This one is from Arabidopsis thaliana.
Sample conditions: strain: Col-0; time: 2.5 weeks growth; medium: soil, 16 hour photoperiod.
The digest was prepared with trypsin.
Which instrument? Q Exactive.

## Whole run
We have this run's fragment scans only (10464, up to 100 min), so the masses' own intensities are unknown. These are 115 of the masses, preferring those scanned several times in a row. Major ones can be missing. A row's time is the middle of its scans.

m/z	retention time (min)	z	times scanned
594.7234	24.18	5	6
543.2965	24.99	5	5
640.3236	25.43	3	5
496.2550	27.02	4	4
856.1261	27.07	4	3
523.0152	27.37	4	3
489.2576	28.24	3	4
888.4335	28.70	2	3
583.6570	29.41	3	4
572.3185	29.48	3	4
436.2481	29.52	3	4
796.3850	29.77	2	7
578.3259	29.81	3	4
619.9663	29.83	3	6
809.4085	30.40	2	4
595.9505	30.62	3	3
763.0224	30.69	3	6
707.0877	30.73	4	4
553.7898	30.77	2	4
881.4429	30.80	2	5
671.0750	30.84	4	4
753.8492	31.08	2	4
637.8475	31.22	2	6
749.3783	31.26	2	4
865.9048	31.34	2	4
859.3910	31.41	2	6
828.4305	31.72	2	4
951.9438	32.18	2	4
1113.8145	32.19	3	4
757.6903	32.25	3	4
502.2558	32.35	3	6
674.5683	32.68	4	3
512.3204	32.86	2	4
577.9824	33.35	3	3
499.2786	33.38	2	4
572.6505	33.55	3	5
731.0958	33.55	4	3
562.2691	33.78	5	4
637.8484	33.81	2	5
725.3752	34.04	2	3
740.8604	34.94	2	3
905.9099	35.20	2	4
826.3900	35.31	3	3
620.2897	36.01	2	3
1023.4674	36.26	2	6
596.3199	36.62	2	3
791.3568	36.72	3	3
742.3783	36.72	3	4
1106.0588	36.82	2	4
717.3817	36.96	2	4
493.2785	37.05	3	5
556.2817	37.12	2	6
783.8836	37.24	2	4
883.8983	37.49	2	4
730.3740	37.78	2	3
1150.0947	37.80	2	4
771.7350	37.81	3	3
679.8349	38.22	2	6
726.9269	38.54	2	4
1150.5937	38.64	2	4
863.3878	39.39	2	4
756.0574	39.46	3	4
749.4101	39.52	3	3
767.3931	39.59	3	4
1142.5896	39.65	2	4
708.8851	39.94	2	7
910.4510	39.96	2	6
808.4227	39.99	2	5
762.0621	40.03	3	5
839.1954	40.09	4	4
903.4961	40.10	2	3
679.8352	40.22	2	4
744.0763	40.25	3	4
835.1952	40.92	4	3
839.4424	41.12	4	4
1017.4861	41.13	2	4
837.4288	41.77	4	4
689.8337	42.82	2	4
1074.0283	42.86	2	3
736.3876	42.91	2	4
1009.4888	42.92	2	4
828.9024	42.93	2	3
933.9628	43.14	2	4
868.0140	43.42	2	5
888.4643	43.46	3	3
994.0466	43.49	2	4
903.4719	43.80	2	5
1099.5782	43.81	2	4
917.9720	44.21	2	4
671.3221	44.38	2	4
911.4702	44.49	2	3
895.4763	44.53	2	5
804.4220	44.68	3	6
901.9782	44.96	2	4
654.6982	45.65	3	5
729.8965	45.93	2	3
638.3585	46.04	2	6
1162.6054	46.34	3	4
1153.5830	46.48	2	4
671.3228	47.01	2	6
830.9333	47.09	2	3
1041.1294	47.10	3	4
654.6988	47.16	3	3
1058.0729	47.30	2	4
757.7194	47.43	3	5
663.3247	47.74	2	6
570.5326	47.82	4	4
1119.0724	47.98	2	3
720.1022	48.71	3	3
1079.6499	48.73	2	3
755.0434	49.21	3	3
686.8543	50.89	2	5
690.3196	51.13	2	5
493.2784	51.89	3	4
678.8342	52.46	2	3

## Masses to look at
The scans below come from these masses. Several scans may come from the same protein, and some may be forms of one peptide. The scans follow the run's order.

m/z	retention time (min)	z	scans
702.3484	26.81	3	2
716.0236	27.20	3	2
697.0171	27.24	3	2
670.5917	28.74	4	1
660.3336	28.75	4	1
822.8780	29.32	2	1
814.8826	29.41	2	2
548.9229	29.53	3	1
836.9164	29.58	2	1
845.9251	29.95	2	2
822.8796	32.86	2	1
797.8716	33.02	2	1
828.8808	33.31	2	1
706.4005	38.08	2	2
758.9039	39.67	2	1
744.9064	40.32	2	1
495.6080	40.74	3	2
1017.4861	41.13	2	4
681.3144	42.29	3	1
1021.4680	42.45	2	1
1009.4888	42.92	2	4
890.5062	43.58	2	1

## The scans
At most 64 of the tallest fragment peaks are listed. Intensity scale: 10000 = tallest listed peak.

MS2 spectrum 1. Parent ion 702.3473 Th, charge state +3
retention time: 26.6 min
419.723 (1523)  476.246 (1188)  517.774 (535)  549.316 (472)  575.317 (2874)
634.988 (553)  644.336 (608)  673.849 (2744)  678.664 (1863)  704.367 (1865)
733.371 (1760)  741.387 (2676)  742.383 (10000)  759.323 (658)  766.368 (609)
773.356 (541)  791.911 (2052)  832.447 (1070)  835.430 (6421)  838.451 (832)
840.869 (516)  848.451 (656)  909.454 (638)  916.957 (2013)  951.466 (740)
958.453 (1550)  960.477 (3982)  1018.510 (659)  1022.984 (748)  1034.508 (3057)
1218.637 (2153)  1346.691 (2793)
Fragment assignments: -
Best hit: no reliable match

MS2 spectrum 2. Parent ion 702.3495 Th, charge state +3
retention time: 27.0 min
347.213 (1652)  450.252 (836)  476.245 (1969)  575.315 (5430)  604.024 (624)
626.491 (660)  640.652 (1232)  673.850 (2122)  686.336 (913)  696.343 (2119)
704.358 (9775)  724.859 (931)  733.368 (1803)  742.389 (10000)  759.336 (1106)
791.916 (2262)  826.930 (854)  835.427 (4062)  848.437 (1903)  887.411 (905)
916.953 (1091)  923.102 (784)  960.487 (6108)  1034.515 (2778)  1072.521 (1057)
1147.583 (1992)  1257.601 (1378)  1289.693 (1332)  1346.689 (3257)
Fragment assignments: -
Best hit: no reliable match

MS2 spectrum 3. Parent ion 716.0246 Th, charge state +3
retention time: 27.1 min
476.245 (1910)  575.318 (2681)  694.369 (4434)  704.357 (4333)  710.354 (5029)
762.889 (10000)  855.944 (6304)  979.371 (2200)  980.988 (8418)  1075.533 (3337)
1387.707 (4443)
Fragment assignments: 476.245 y4; 575.318 y5; 704.357 y6; 1075.533 y9; 1387.707 y13; 694.369 y13^2; 762.889 y14^2; 855.944 y16^2; 980.988 y18^2; 710.354 p-17^3
Best hit: ANSYSVHGAALGEK(cam)EVEATR
Posterior probability: 0.35
Not ruled out: ANSYSVHGAALGE(cam)KEVEATR, 0.05; other, 0.60
Same sequence; the site is what is uncertain.

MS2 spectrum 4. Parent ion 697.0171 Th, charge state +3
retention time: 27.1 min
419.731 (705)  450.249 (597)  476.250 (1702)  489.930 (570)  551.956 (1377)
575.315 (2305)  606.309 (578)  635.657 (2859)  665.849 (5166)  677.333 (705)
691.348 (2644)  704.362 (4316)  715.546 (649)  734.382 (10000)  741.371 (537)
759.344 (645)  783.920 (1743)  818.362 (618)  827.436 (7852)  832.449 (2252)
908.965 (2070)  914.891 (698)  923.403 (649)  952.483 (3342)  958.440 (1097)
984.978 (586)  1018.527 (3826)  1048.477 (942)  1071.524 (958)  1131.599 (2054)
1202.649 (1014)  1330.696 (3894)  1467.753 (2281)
Fragment assignments: 476.250 y4; 575.315 y5; 704.362 y6; 832.449 y7; 1018.527 y9; 1131.599 y10; 1202.649 y11; 1330.696 y13; 665.849 y13^2; 1467.753 y14; 734.382 y14^2; 783.920 y15^2; 827.436 y16^2; 908.965 y17^2; 606.309 y17^3; 952.483 y18^2; 759.344 b7; 958.440 b10; 1071.524 b11; 691.348 p-17^3
Best hit: ANSYSVHGAALGEKEVEATR
Posterior probability: 0.99
Not ruled out: n/a

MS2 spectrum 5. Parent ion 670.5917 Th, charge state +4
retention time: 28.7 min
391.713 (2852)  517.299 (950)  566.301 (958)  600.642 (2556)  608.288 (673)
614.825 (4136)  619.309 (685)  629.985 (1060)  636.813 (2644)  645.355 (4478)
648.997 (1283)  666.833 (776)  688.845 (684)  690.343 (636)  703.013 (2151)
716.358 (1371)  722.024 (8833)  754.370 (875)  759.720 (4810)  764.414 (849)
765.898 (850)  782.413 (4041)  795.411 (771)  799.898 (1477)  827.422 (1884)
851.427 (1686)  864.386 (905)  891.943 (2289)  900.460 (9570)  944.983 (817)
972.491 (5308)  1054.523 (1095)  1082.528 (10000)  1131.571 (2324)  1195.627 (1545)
Fragment assignments: 517.299 y5; 645.355 y7; 782.413 y8; 391.713 y8^2; 1131.571 y11; 566.301 y11^2; 666.833 y13^2; 900.460 y17^2; 600.642 y17^3; 972.491 y19^2; 703.013 y20^3; 1082.528 y21^2; 722.024 y21^3; 759.720 y22^3; 764.414 y8-18; 891.943 y17-17^2
Best hit: VTTTIGYGSPNK(cam)ANSYSVHGAALGEK
Posterior probability: 0.35
Not ruled out: other, 0.65

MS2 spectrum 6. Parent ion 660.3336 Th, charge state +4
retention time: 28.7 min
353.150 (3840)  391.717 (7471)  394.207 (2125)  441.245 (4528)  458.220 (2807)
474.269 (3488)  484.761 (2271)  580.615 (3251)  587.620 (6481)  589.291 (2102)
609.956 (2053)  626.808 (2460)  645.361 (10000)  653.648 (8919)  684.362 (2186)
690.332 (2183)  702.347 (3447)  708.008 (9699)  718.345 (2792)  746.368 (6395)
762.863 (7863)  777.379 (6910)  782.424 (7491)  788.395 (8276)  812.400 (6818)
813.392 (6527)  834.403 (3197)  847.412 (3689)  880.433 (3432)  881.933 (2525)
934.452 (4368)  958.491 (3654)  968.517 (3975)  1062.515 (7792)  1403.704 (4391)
Fragment assignments: 645.361 y7; 782.424 y8; 391.717 y8^2; 441.245 y9^2; 968.517 y10; 484.761 y10^2; 1403.704 y14; 702.347 y14^2; 813.392 y24^3; 880.433 b9; 708.008 b21^3; 788.395 b24^3
Best hit: VTTTIGYGSP(ox)NKANSYSVHGAALGEK
Posterior probability: 0.35
Not ruled out: other, 0.65

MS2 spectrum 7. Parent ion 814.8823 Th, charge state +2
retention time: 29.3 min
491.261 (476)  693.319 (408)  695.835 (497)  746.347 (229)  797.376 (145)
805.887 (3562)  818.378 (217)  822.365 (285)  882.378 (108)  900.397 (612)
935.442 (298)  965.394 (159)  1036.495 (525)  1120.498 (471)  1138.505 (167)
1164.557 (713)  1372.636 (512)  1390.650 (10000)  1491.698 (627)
Fragment assignments: 491.261 y4; 693.319 y6; 822.365 y7; 935.442 y8; 1036.495 y9; 1164.557 y11; 1390.650 y13; 695.835 y13^2; 1491.698 y14; 746.347 y14^2; 1138.505 b11; 1372.636 y13-18; 1120.498 b11-18; 805.887 p-18^2
Best hit: HTPEGATLESDWSAK
Posterior probability: 0.99
Not ruled out: n/a

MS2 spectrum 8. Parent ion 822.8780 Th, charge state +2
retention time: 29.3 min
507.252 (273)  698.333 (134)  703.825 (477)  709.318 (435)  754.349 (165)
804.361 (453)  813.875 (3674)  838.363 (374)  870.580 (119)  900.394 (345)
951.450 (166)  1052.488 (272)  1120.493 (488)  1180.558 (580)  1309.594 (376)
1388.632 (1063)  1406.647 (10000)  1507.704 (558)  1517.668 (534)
Compared with scan 7, this peptide measures about 15.99 Da heavier. Shifted by that mass: that scan's y4 to 507.252, y6 to 709.318, y7 to 838.363, y8 to 951.450, y9 to 1052.488.
Fragment assignments: 507.252 y4; 709.318 y6; 838.363 y7; 951.450 y8; 1052.488 y9; 1180.558 y11; 1309.594 y12; 1406.647 y13; 703.825 y13^2; 1507.704 y14; 754.349 y14^2; 1388.632 y13-18; 1120.493 b11-18; 813.875 p-18^2
Best hit: HTPEGATLESDW(ox)SAK
Posterior probability: 0.70
Not ruled out: other, 0.30

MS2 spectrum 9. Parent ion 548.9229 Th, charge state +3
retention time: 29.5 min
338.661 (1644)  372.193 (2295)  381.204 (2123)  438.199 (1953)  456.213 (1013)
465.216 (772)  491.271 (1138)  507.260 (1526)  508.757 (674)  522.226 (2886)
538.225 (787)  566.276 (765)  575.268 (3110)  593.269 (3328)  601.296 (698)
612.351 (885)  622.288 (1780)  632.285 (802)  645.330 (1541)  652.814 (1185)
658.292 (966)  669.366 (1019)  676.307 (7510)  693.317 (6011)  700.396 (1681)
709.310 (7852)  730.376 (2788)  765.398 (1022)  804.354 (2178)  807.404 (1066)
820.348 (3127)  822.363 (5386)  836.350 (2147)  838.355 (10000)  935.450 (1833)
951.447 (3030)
Against scan 7, the neutral mass is about 16.00 Da heavier. Shifted by that mass: that scan's y4 to 507.260, y6 to 709.310, y7 to 838.355, y8 to 951.447.
Fragment assignments: 507.260 y4; 622.288 y5; 709.310 y6; 838.355 y7; 951.447 y8; 465.216 b4; 522.226 b5; 593.269 b6; 807.404 b8; 820.348 y7-18; 575.268 b6-18; 676.307 b7-18; 338.661 b7-18^2; 456.213 PEGAT internal
Best hit: HTPEGATLESDW(ox)SAK
Posterior probability: 0.70
Not ruled out: other, 0.30

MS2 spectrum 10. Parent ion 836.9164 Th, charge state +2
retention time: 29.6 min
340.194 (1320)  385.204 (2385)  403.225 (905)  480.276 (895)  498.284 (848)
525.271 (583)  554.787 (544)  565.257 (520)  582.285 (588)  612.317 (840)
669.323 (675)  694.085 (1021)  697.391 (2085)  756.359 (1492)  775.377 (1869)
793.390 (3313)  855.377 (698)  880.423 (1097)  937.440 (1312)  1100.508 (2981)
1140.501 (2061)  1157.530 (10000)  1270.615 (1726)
Fragment assignments: 793.390 y7; 880.423 y8; 937.440 y9; 1100.508 y10; 1157.530 y11; 1270.615 y12; 403.225 b4; 775.377 y7-18; 1140.501 y11-17; 612.317 PNKANS internal
Best hit: VTTTIGYGSPNKANSY
Posterior probability: 0.90
Not ruled out: n/a

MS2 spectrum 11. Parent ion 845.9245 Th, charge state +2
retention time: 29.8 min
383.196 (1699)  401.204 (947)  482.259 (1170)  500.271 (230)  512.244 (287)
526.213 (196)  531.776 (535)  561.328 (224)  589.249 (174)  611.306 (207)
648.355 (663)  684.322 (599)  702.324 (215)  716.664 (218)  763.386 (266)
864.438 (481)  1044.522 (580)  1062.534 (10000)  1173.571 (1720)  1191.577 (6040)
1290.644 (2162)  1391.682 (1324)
Fragment assignments: 561.328 y5; 648.355 y6; 763.386 y7; 864.438 y8; 1062.534 y10; 531.776 y10^2; 1191.577 y11; 1290.644 y12; 1391.682 y13; 401.204 b4; 500.271 b5; 1044.522 y10-18; 1173.571 y11-18; 383.196 b4-18; 482.259 b5-18; 611.306 b6-18; 589.249 PTTDSS internal
Best hit: AVETVEPTTDSSIVDK
Posterior probability: 0.99
Not ruled out: n/a

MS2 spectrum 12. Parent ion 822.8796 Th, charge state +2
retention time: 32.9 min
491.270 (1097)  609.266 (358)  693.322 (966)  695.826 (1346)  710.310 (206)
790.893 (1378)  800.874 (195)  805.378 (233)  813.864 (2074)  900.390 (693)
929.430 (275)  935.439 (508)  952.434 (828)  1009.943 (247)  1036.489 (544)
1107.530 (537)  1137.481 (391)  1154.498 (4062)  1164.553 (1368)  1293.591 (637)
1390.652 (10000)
Compared with scan 7, this peptide measures about 15.99 Da heavier. Shared peaks include that scan's y4, y6, y8, y9, y11, y13 and y13^2. Moved by the same mass: scan 7's b11 to 1154.498.
Fragment assignments: 491.270 y4; 693.322 y6; 935.439 y8; 1036.489 y9; 1107.530 y10; 1164.553 y11; 1293.591 y12; 1390.652 y13; 695.826 y13^2; 609.266 b6; 710.310 b7; 952.434 b9; 1154.498 b11; 805.378 b8-18; 813.864 p-18^2
Best hit: H(ox)TPEGATLESDWSAK
Posterior probability: 0.75
Not ruled out: other, 0.25

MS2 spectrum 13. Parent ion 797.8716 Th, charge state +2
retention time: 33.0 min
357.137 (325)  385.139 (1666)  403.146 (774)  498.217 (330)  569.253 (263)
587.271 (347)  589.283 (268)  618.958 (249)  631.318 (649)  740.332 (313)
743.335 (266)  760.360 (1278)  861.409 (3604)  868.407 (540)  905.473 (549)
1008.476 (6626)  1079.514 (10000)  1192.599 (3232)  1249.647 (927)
Fragment assignments: 631.318 y5; 760.360 y6; 861.409 y7; 1008.476 y8; 1079.514 y9; 1192.599 y10; 403.146 b4; 587.271 b6; 743.335 y6-17; 385.139 b4-18; 498.217 b5-18; 569.253 b6-18
Best hit: GDTEIAFTENVDQR
Posterior probability: 0.90
Not ruled out: n/a

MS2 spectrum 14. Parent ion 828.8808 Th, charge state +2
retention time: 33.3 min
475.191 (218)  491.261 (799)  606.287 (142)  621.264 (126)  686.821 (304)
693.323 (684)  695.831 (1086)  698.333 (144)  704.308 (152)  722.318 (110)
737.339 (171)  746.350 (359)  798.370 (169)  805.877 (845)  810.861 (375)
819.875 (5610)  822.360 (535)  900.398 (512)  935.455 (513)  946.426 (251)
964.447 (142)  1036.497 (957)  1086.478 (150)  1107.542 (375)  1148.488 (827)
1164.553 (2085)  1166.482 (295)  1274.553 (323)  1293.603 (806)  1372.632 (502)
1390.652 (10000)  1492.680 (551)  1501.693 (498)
Relative to scan 7, this peptide measures about 28.00 Da heavier. The peaks in common include scan 7's y6, y7, y8, y9, y11, y13, y13^2 and y14^2. Shifted by that mass: scan 7's b11 to 1166.482.
Fragment assignments: 491.261 y4; 606.287 y5; 693.323 y6; 822.360 y7; 935.455 y8; 1036.497 y9; 1107.542 y10; 1164.553 y11; 1293.603 y12; 1390.652 y13; 695.831 y13^2; 746.350 y14^2; 621.264 b6; 722.318 b7; 964.447 b9; 1166.482 b11; 1372.632 y13-18; 686.821 y13-18^2; 737.339 y14-18^2; 475.191 b4-18; 704.308 b7-18; 946.426 b9-18; 1148.488 b11-18; 819.875 p-18^2
Best hit: (fo)-HTPEGATLESDWSAK
Posterior probability: 0.80
Not ruled out: HT(fo)PEGATLESDWSAK, 0.10
Same sequence; the site is what is uncertain.

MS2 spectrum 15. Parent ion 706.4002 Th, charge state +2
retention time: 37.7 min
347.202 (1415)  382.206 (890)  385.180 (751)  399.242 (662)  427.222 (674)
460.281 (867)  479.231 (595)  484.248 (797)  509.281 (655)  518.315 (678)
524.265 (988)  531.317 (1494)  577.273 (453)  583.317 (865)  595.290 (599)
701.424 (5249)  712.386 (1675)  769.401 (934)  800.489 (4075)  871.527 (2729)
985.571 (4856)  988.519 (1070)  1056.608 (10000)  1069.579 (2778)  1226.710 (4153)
Fragment assignments: 460.281 y4; 531.317 y5; 701.424 y7; 800.489 y8; 871.527 y9; 985.571 y10; 1056.608 y11; 1226.710 y13; 427.222 b5; 595.290 b7-17
Best hit: GQGIANAVGLALAEK
Posterior probability: 0.99
Not ruled out: n/a

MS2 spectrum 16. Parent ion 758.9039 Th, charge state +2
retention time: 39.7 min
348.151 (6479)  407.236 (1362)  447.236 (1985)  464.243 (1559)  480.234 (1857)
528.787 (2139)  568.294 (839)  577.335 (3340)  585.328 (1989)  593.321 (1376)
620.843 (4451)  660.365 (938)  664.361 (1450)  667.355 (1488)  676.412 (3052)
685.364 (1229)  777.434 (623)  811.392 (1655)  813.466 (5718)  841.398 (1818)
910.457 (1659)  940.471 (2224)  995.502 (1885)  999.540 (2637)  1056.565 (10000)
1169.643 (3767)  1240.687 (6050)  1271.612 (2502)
Fragment assignments: 464.243 y3; 577.335 y4; 676.412 y5; 813.466 y6; 407.236 y6^2; 999.540 y7; 1056.565 y8; 528.787 y8^2; 1169.643 y9; 585.328 y9^2; 1240.687 y10; 620.843 y10^2; 685.364 y11^2; 348.151 b3; 841.398 b7; 940.471 b8; 1271.612 b10; 480.234 GWHV internal
Best hit: FEALGWHVIW(diox)VK
Posterior probability: 0.90
Not ruled out: n/a

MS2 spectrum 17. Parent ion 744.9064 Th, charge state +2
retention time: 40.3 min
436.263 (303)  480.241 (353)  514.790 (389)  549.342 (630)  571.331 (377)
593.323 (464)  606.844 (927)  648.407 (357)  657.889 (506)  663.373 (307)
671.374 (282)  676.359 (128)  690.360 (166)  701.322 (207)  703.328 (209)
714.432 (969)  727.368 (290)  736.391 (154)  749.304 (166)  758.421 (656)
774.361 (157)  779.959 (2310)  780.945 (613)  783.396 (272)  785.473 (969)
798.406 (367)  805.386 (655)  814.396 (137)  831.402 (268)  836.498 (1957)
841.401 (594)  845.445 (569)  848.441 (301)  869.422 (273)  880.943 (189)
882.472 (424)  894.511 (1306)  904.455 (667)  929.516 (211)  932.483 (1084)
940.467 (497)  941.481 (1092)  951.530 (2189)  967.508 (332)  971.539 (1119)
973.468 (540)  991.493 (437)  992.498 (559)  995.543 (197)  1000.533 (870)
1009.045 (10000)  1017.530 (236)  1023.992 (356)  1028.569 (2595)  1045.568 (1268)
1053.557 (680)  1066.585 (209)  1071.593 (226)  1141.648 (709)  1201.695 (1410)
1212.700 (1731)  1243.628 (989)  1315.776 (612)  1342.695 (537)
Against scan 16, this peptide measures about 28.00 Da lighter. Shared peaks include scan 16's b7 and b8. Shifted by that mass: that scan's b10 to 1243.628, y4 to 549.342, y5 to 648.407, y6 to 785.473, y7 to 971.539.
Fragment assignments: 436.263 y3; 549.342 y4; 648.407 y5; 785.473 y6; 971.539 y7; 1028.569 y8; 514.790 y8^2; 1141.648 y9; 571.331 y9^2; 1212.700 y10; 606.844 y10^2; 671.374 y11^2; 841.401 b7; 940.467 b8; 1053.557 b9; 1243.628 b10; 1342.695 b11; 736.391 p-17^2
Best hit: FEALGWHVIW(kyn)VK
Posterior probability: 0.90
Not ruled out: n/a

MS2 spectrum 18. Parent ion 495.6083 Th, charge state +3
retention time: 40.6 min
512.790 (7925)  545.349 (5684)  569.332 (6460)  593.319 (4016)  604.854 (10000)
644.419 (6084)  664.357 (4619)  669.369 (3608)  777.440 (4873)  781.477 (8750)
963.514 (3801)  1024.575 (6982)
Compared with scan 17, the neutral mass is about 4.00 Da lighter. Shifted by that mass, divided by the ion's charge: scan 17's y4 to 545.349, y5 to 644.419, y6 to 781.477, y8 to 1024.575, y8^2 to 512.790.
Fragment assignments: 545.349 y4; 644.419 y5; 781.477 y6; 1024.575 y8; 512.790 y8^2; 569.332 y9^2; 604.854 y10^2; 669.369 y11^2
Best hit: FEALGWHVIWVK
Posterior probability: 0.99
Not ruled out: n/a

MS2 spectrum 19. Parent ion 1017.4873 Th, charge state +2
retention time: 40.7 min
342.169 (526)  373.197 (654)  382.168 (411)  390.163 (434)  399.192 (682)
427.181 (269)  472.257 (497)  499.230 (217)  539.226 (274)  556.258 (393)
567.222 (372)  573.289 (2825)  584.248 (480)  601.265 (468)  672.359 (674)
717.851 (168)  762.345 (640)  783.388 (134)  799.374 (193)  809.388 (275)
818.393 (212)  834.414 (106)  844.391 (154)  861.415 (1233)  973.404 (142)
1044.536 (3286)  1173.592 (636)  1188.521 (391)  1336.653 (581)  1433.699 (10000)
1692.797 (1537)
Fragment assignments: 573.289 y5; 672.359 y6; 1044.536 y9; 1173.592 y10; 1336.653 y11; 1433.699 y12; 818.393 y13^2; 1692.797 y14; 399.192 b4; 601.265 b5; 556.258 y5-17; 783.388 y7-17; 809.388 y13-18^2; 382.168 b4-17; 584.248 b5-17; 973.404 b8-17; 427.181 VPDD internal; 472.257 PFQV internal; 762.345 PYEPFQ internal
Best hit: NNLGW(ox)PYEPFQVPDDVK
Posterior probability: 0.90
Not ruled out: n/a

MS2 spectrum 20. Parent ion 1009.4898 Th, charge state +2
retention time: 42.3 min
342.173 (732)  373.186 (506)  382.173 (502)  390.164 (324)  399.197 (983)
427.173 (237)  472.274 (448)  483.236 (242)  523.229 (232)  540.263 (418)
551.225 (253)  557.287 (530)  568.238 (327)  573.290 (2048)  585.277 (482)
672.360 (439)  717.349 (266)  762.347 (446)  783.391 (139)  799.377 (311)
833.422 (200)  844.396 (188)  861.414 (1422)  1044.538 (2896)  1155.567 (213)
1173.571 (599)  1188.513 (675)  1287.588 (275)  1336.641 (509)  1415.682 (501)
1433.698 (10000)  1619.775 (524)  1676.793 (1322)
Against scan 19, the neutral mass is about 16.00 Da lighter. Recurring here: that scan's b4, y5, y6, y9, y10, y11 and y12. Shifted by that mass: that scan's b5 to 585.277, y14 to 1676.793.
Fragment assignments: 573.290 y5; 672.360 y6; 1044.538 y9; 1173.571 y10; 1336.641 y11; 1433.698 y12; 717.349 y12^2; 1619.775 y13; 1676.793 y14; 342.173 b3; 399.197 b4; 585.277 b5; 783.391 y7-17; 1155.567 y10-18; 1415.682 y12-18; 382.173 b4-17; 373.186 PFQ internal; 390.164 PYE internal; 762.347 PYEPFQ internal
Best hit: NNLGWPYEPFQVPDDVK
Posterior probability: 0.99
Not ruled out: n/a

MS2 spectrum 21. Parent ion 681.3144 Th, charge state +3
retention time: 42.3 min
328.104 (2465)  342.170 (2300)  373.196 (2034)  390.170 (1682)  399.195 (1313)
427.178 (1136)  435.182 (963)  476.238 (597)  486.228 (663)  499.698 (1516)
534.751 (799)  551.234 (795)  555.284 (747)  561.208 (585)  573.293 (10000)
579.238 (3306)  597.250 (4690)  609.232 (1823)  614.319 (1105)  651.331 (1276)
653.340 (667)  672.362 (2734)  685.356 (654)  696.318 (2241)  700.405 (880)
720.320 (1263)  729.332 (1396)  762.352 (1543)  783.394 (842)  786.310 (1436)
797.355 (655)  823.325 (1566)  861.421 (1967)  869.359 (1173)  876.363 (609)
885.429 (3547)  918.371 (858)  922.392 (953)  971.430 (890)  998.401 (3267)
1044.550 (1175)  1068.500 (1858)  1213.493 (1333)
Fragment assignments: 597.250 y5; 696.318 y6; 971.430 y8; 486.228 y8^2; 1068.500 y9; 534.751 y9^2; 729.332 y12^2; 399.195 b4; 579.238 y5-18; 720.320 y12-18^2; 390.170 PYE internal; 762.352 PYEPFQ internal
Best hit: NNLGWPYEPFQVPDDVK with an aluminium ion in place of three protons (+23.958 Da); the site is not settled
Posterior probability: 0.40
Not ruled out: other, 0.60

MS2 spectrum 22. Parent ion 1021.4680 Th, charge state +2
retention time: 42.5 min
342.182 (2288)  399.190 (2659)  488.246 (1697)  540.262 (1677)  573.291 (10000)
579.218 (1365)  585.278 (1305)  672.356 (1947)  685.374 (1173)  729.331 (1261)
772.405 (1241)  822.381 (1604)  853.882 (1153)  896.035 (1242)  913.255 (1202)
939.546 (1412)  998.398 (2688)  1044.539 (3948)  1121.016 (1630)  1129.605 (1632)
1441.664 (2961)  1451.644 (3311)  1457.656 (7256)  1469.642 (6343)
Fragment assignments: 573.291 y5; 672.356 y6; 1044.539 y9; 1457.656 y12; 729.331 y12^2; 822.381 y13^2; 342.182 b3; 585.278 b5; 998.398 b8; 1469.642 b12; 1451.644 b12-18
Best hit: NNLGWPYEPFQVPDDVK and an aluminium ion in place of three protons (+23.958 Da), position not fixed by the fragments
Posterior probability: 0.40
Not ruled out: other, 0.60

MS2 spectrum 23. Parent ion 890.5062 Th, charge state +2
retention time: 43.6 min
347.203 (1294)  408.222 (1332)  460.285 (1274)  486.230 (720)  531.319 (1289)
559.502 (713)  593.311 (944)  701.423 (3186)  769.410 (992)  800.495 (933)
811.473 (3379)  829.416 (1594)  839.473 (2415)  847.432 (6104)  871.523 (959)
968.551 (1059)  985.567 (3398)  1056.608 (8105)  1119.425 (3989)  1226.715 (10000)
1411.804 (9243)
Against scan 15, the neutral mass is about 368.21 Da heavier. Recurring here: scan 15's y4, y5, y7, y8, y9, y10, y11 and y13.
Fragment assignments: 460.285 y4; 531.319 y5; 701.423 y7; 800.495 y8; 871.523 y9; 985.567 y10; 1056.608 y11; 1226.715 y13; 1411.804 y15; 811.473 y17^2; 968.551 y10-17; 408.222 b5-18; 593.311 b7-18
Best hit: TGPLGQGIANAVGLALAEK
Posterior probability: 0.99
Not ruled out: n/a

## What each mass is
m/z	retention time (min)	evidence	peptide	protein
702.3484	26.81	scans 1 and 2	not assigned	-
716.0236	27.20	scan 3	ANSYSVHGAALGEK(cam)EVEATR (only a guess)	TKL-1 (or a close relative), if the peptide is right
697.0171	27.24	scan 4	ANSYSVHGAALGEKEVEATR	TKL-1 (or a close relative)
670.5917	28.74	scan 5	VTTTIGYGSPNK(cam)ANSYSVHGAALGEK (only a guess)	TKL-1 (or a close relative), if the peptide is right
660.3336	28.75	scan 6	VTTTIGYGSP(ox)NKANSYSVHGAALGEK (only a guess)	TKL-1 (or a close relative), if the peptide is right
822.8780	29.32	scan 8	HTPEGATLESDW(ox)SAK (uncertain)	TKL-1, if the peptide is right
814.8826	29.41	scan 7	HTPEGATLESDWSAK	TKL-1
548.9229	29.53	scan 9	HTPEGATLESDW(ox)SAK (uncertain)	TKL-1, if the peptide is right
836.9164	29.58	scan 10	VTTTIGYGSPNKANSY	TKL-1 (or a close relative)
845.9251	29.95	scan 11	AVETVEPTTDSSIVDK	TKL-1
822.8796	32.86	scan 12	H(ox)TPEGATLESDWSAK (uncertain)	TKL-1, if the peptide is right
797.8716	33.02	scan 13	GDTEIAFTENVDQR	TKL-1
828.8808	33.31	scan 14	(fo)-HTPEGATLESDWSAK (site uncertain)	TKL-1
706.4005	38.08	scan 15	GQGIANAVGLALAEK	TKL-1 (or a close relative)
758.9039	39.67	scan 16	FEALGWHVIW(diox)VK	TKL-1 (or a close relative)
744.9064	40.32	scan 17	FEALGWHVIW(kyn)VK	TKL-1 (or a close relative)
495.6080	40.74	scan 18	FEALGWHVIWVK	TKL-1 (or a close relative)
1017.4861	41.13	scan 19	NNLGW(ox)PYEPFQVPDDVK	TKL-1
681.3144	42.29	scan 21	NNLGWPYEPFQVPDDVK with an aluminium ion in place of three protons (+23.958 Da) (unlocalised) (only a guess)	TKL-1, if the peptide is right
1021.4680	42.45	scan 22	NNLGWPYEPFQVPDDVK and an aluminium ion in place of three protons (+23.958 Da), position not fixed by the fragments (only a guess)	TKL-1, if the peptide is right
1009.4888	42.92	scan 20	NNLGWPYEPFQVPDDVK	TKL-1
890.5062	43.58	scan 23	TGPLGQGIANAVGLALAEK	TKL-1 (or a close relative)

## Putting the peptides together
- Scans 4, 7, 10, 11, 13, 14, 15, 16, 17, 18, 19, 20 and 23: 9 peptides of Transketolase-1, chloroplastic (TKL-1, Q8RWV0). These scans cover residues 68-83, 191-209, 269-294, 322-370 and 376-390 of its 741 residues. 5 of the peptides could also come from a close relative. Scans 3, 5, 6, 8, 9, 12, 21 and 22 may belong here too.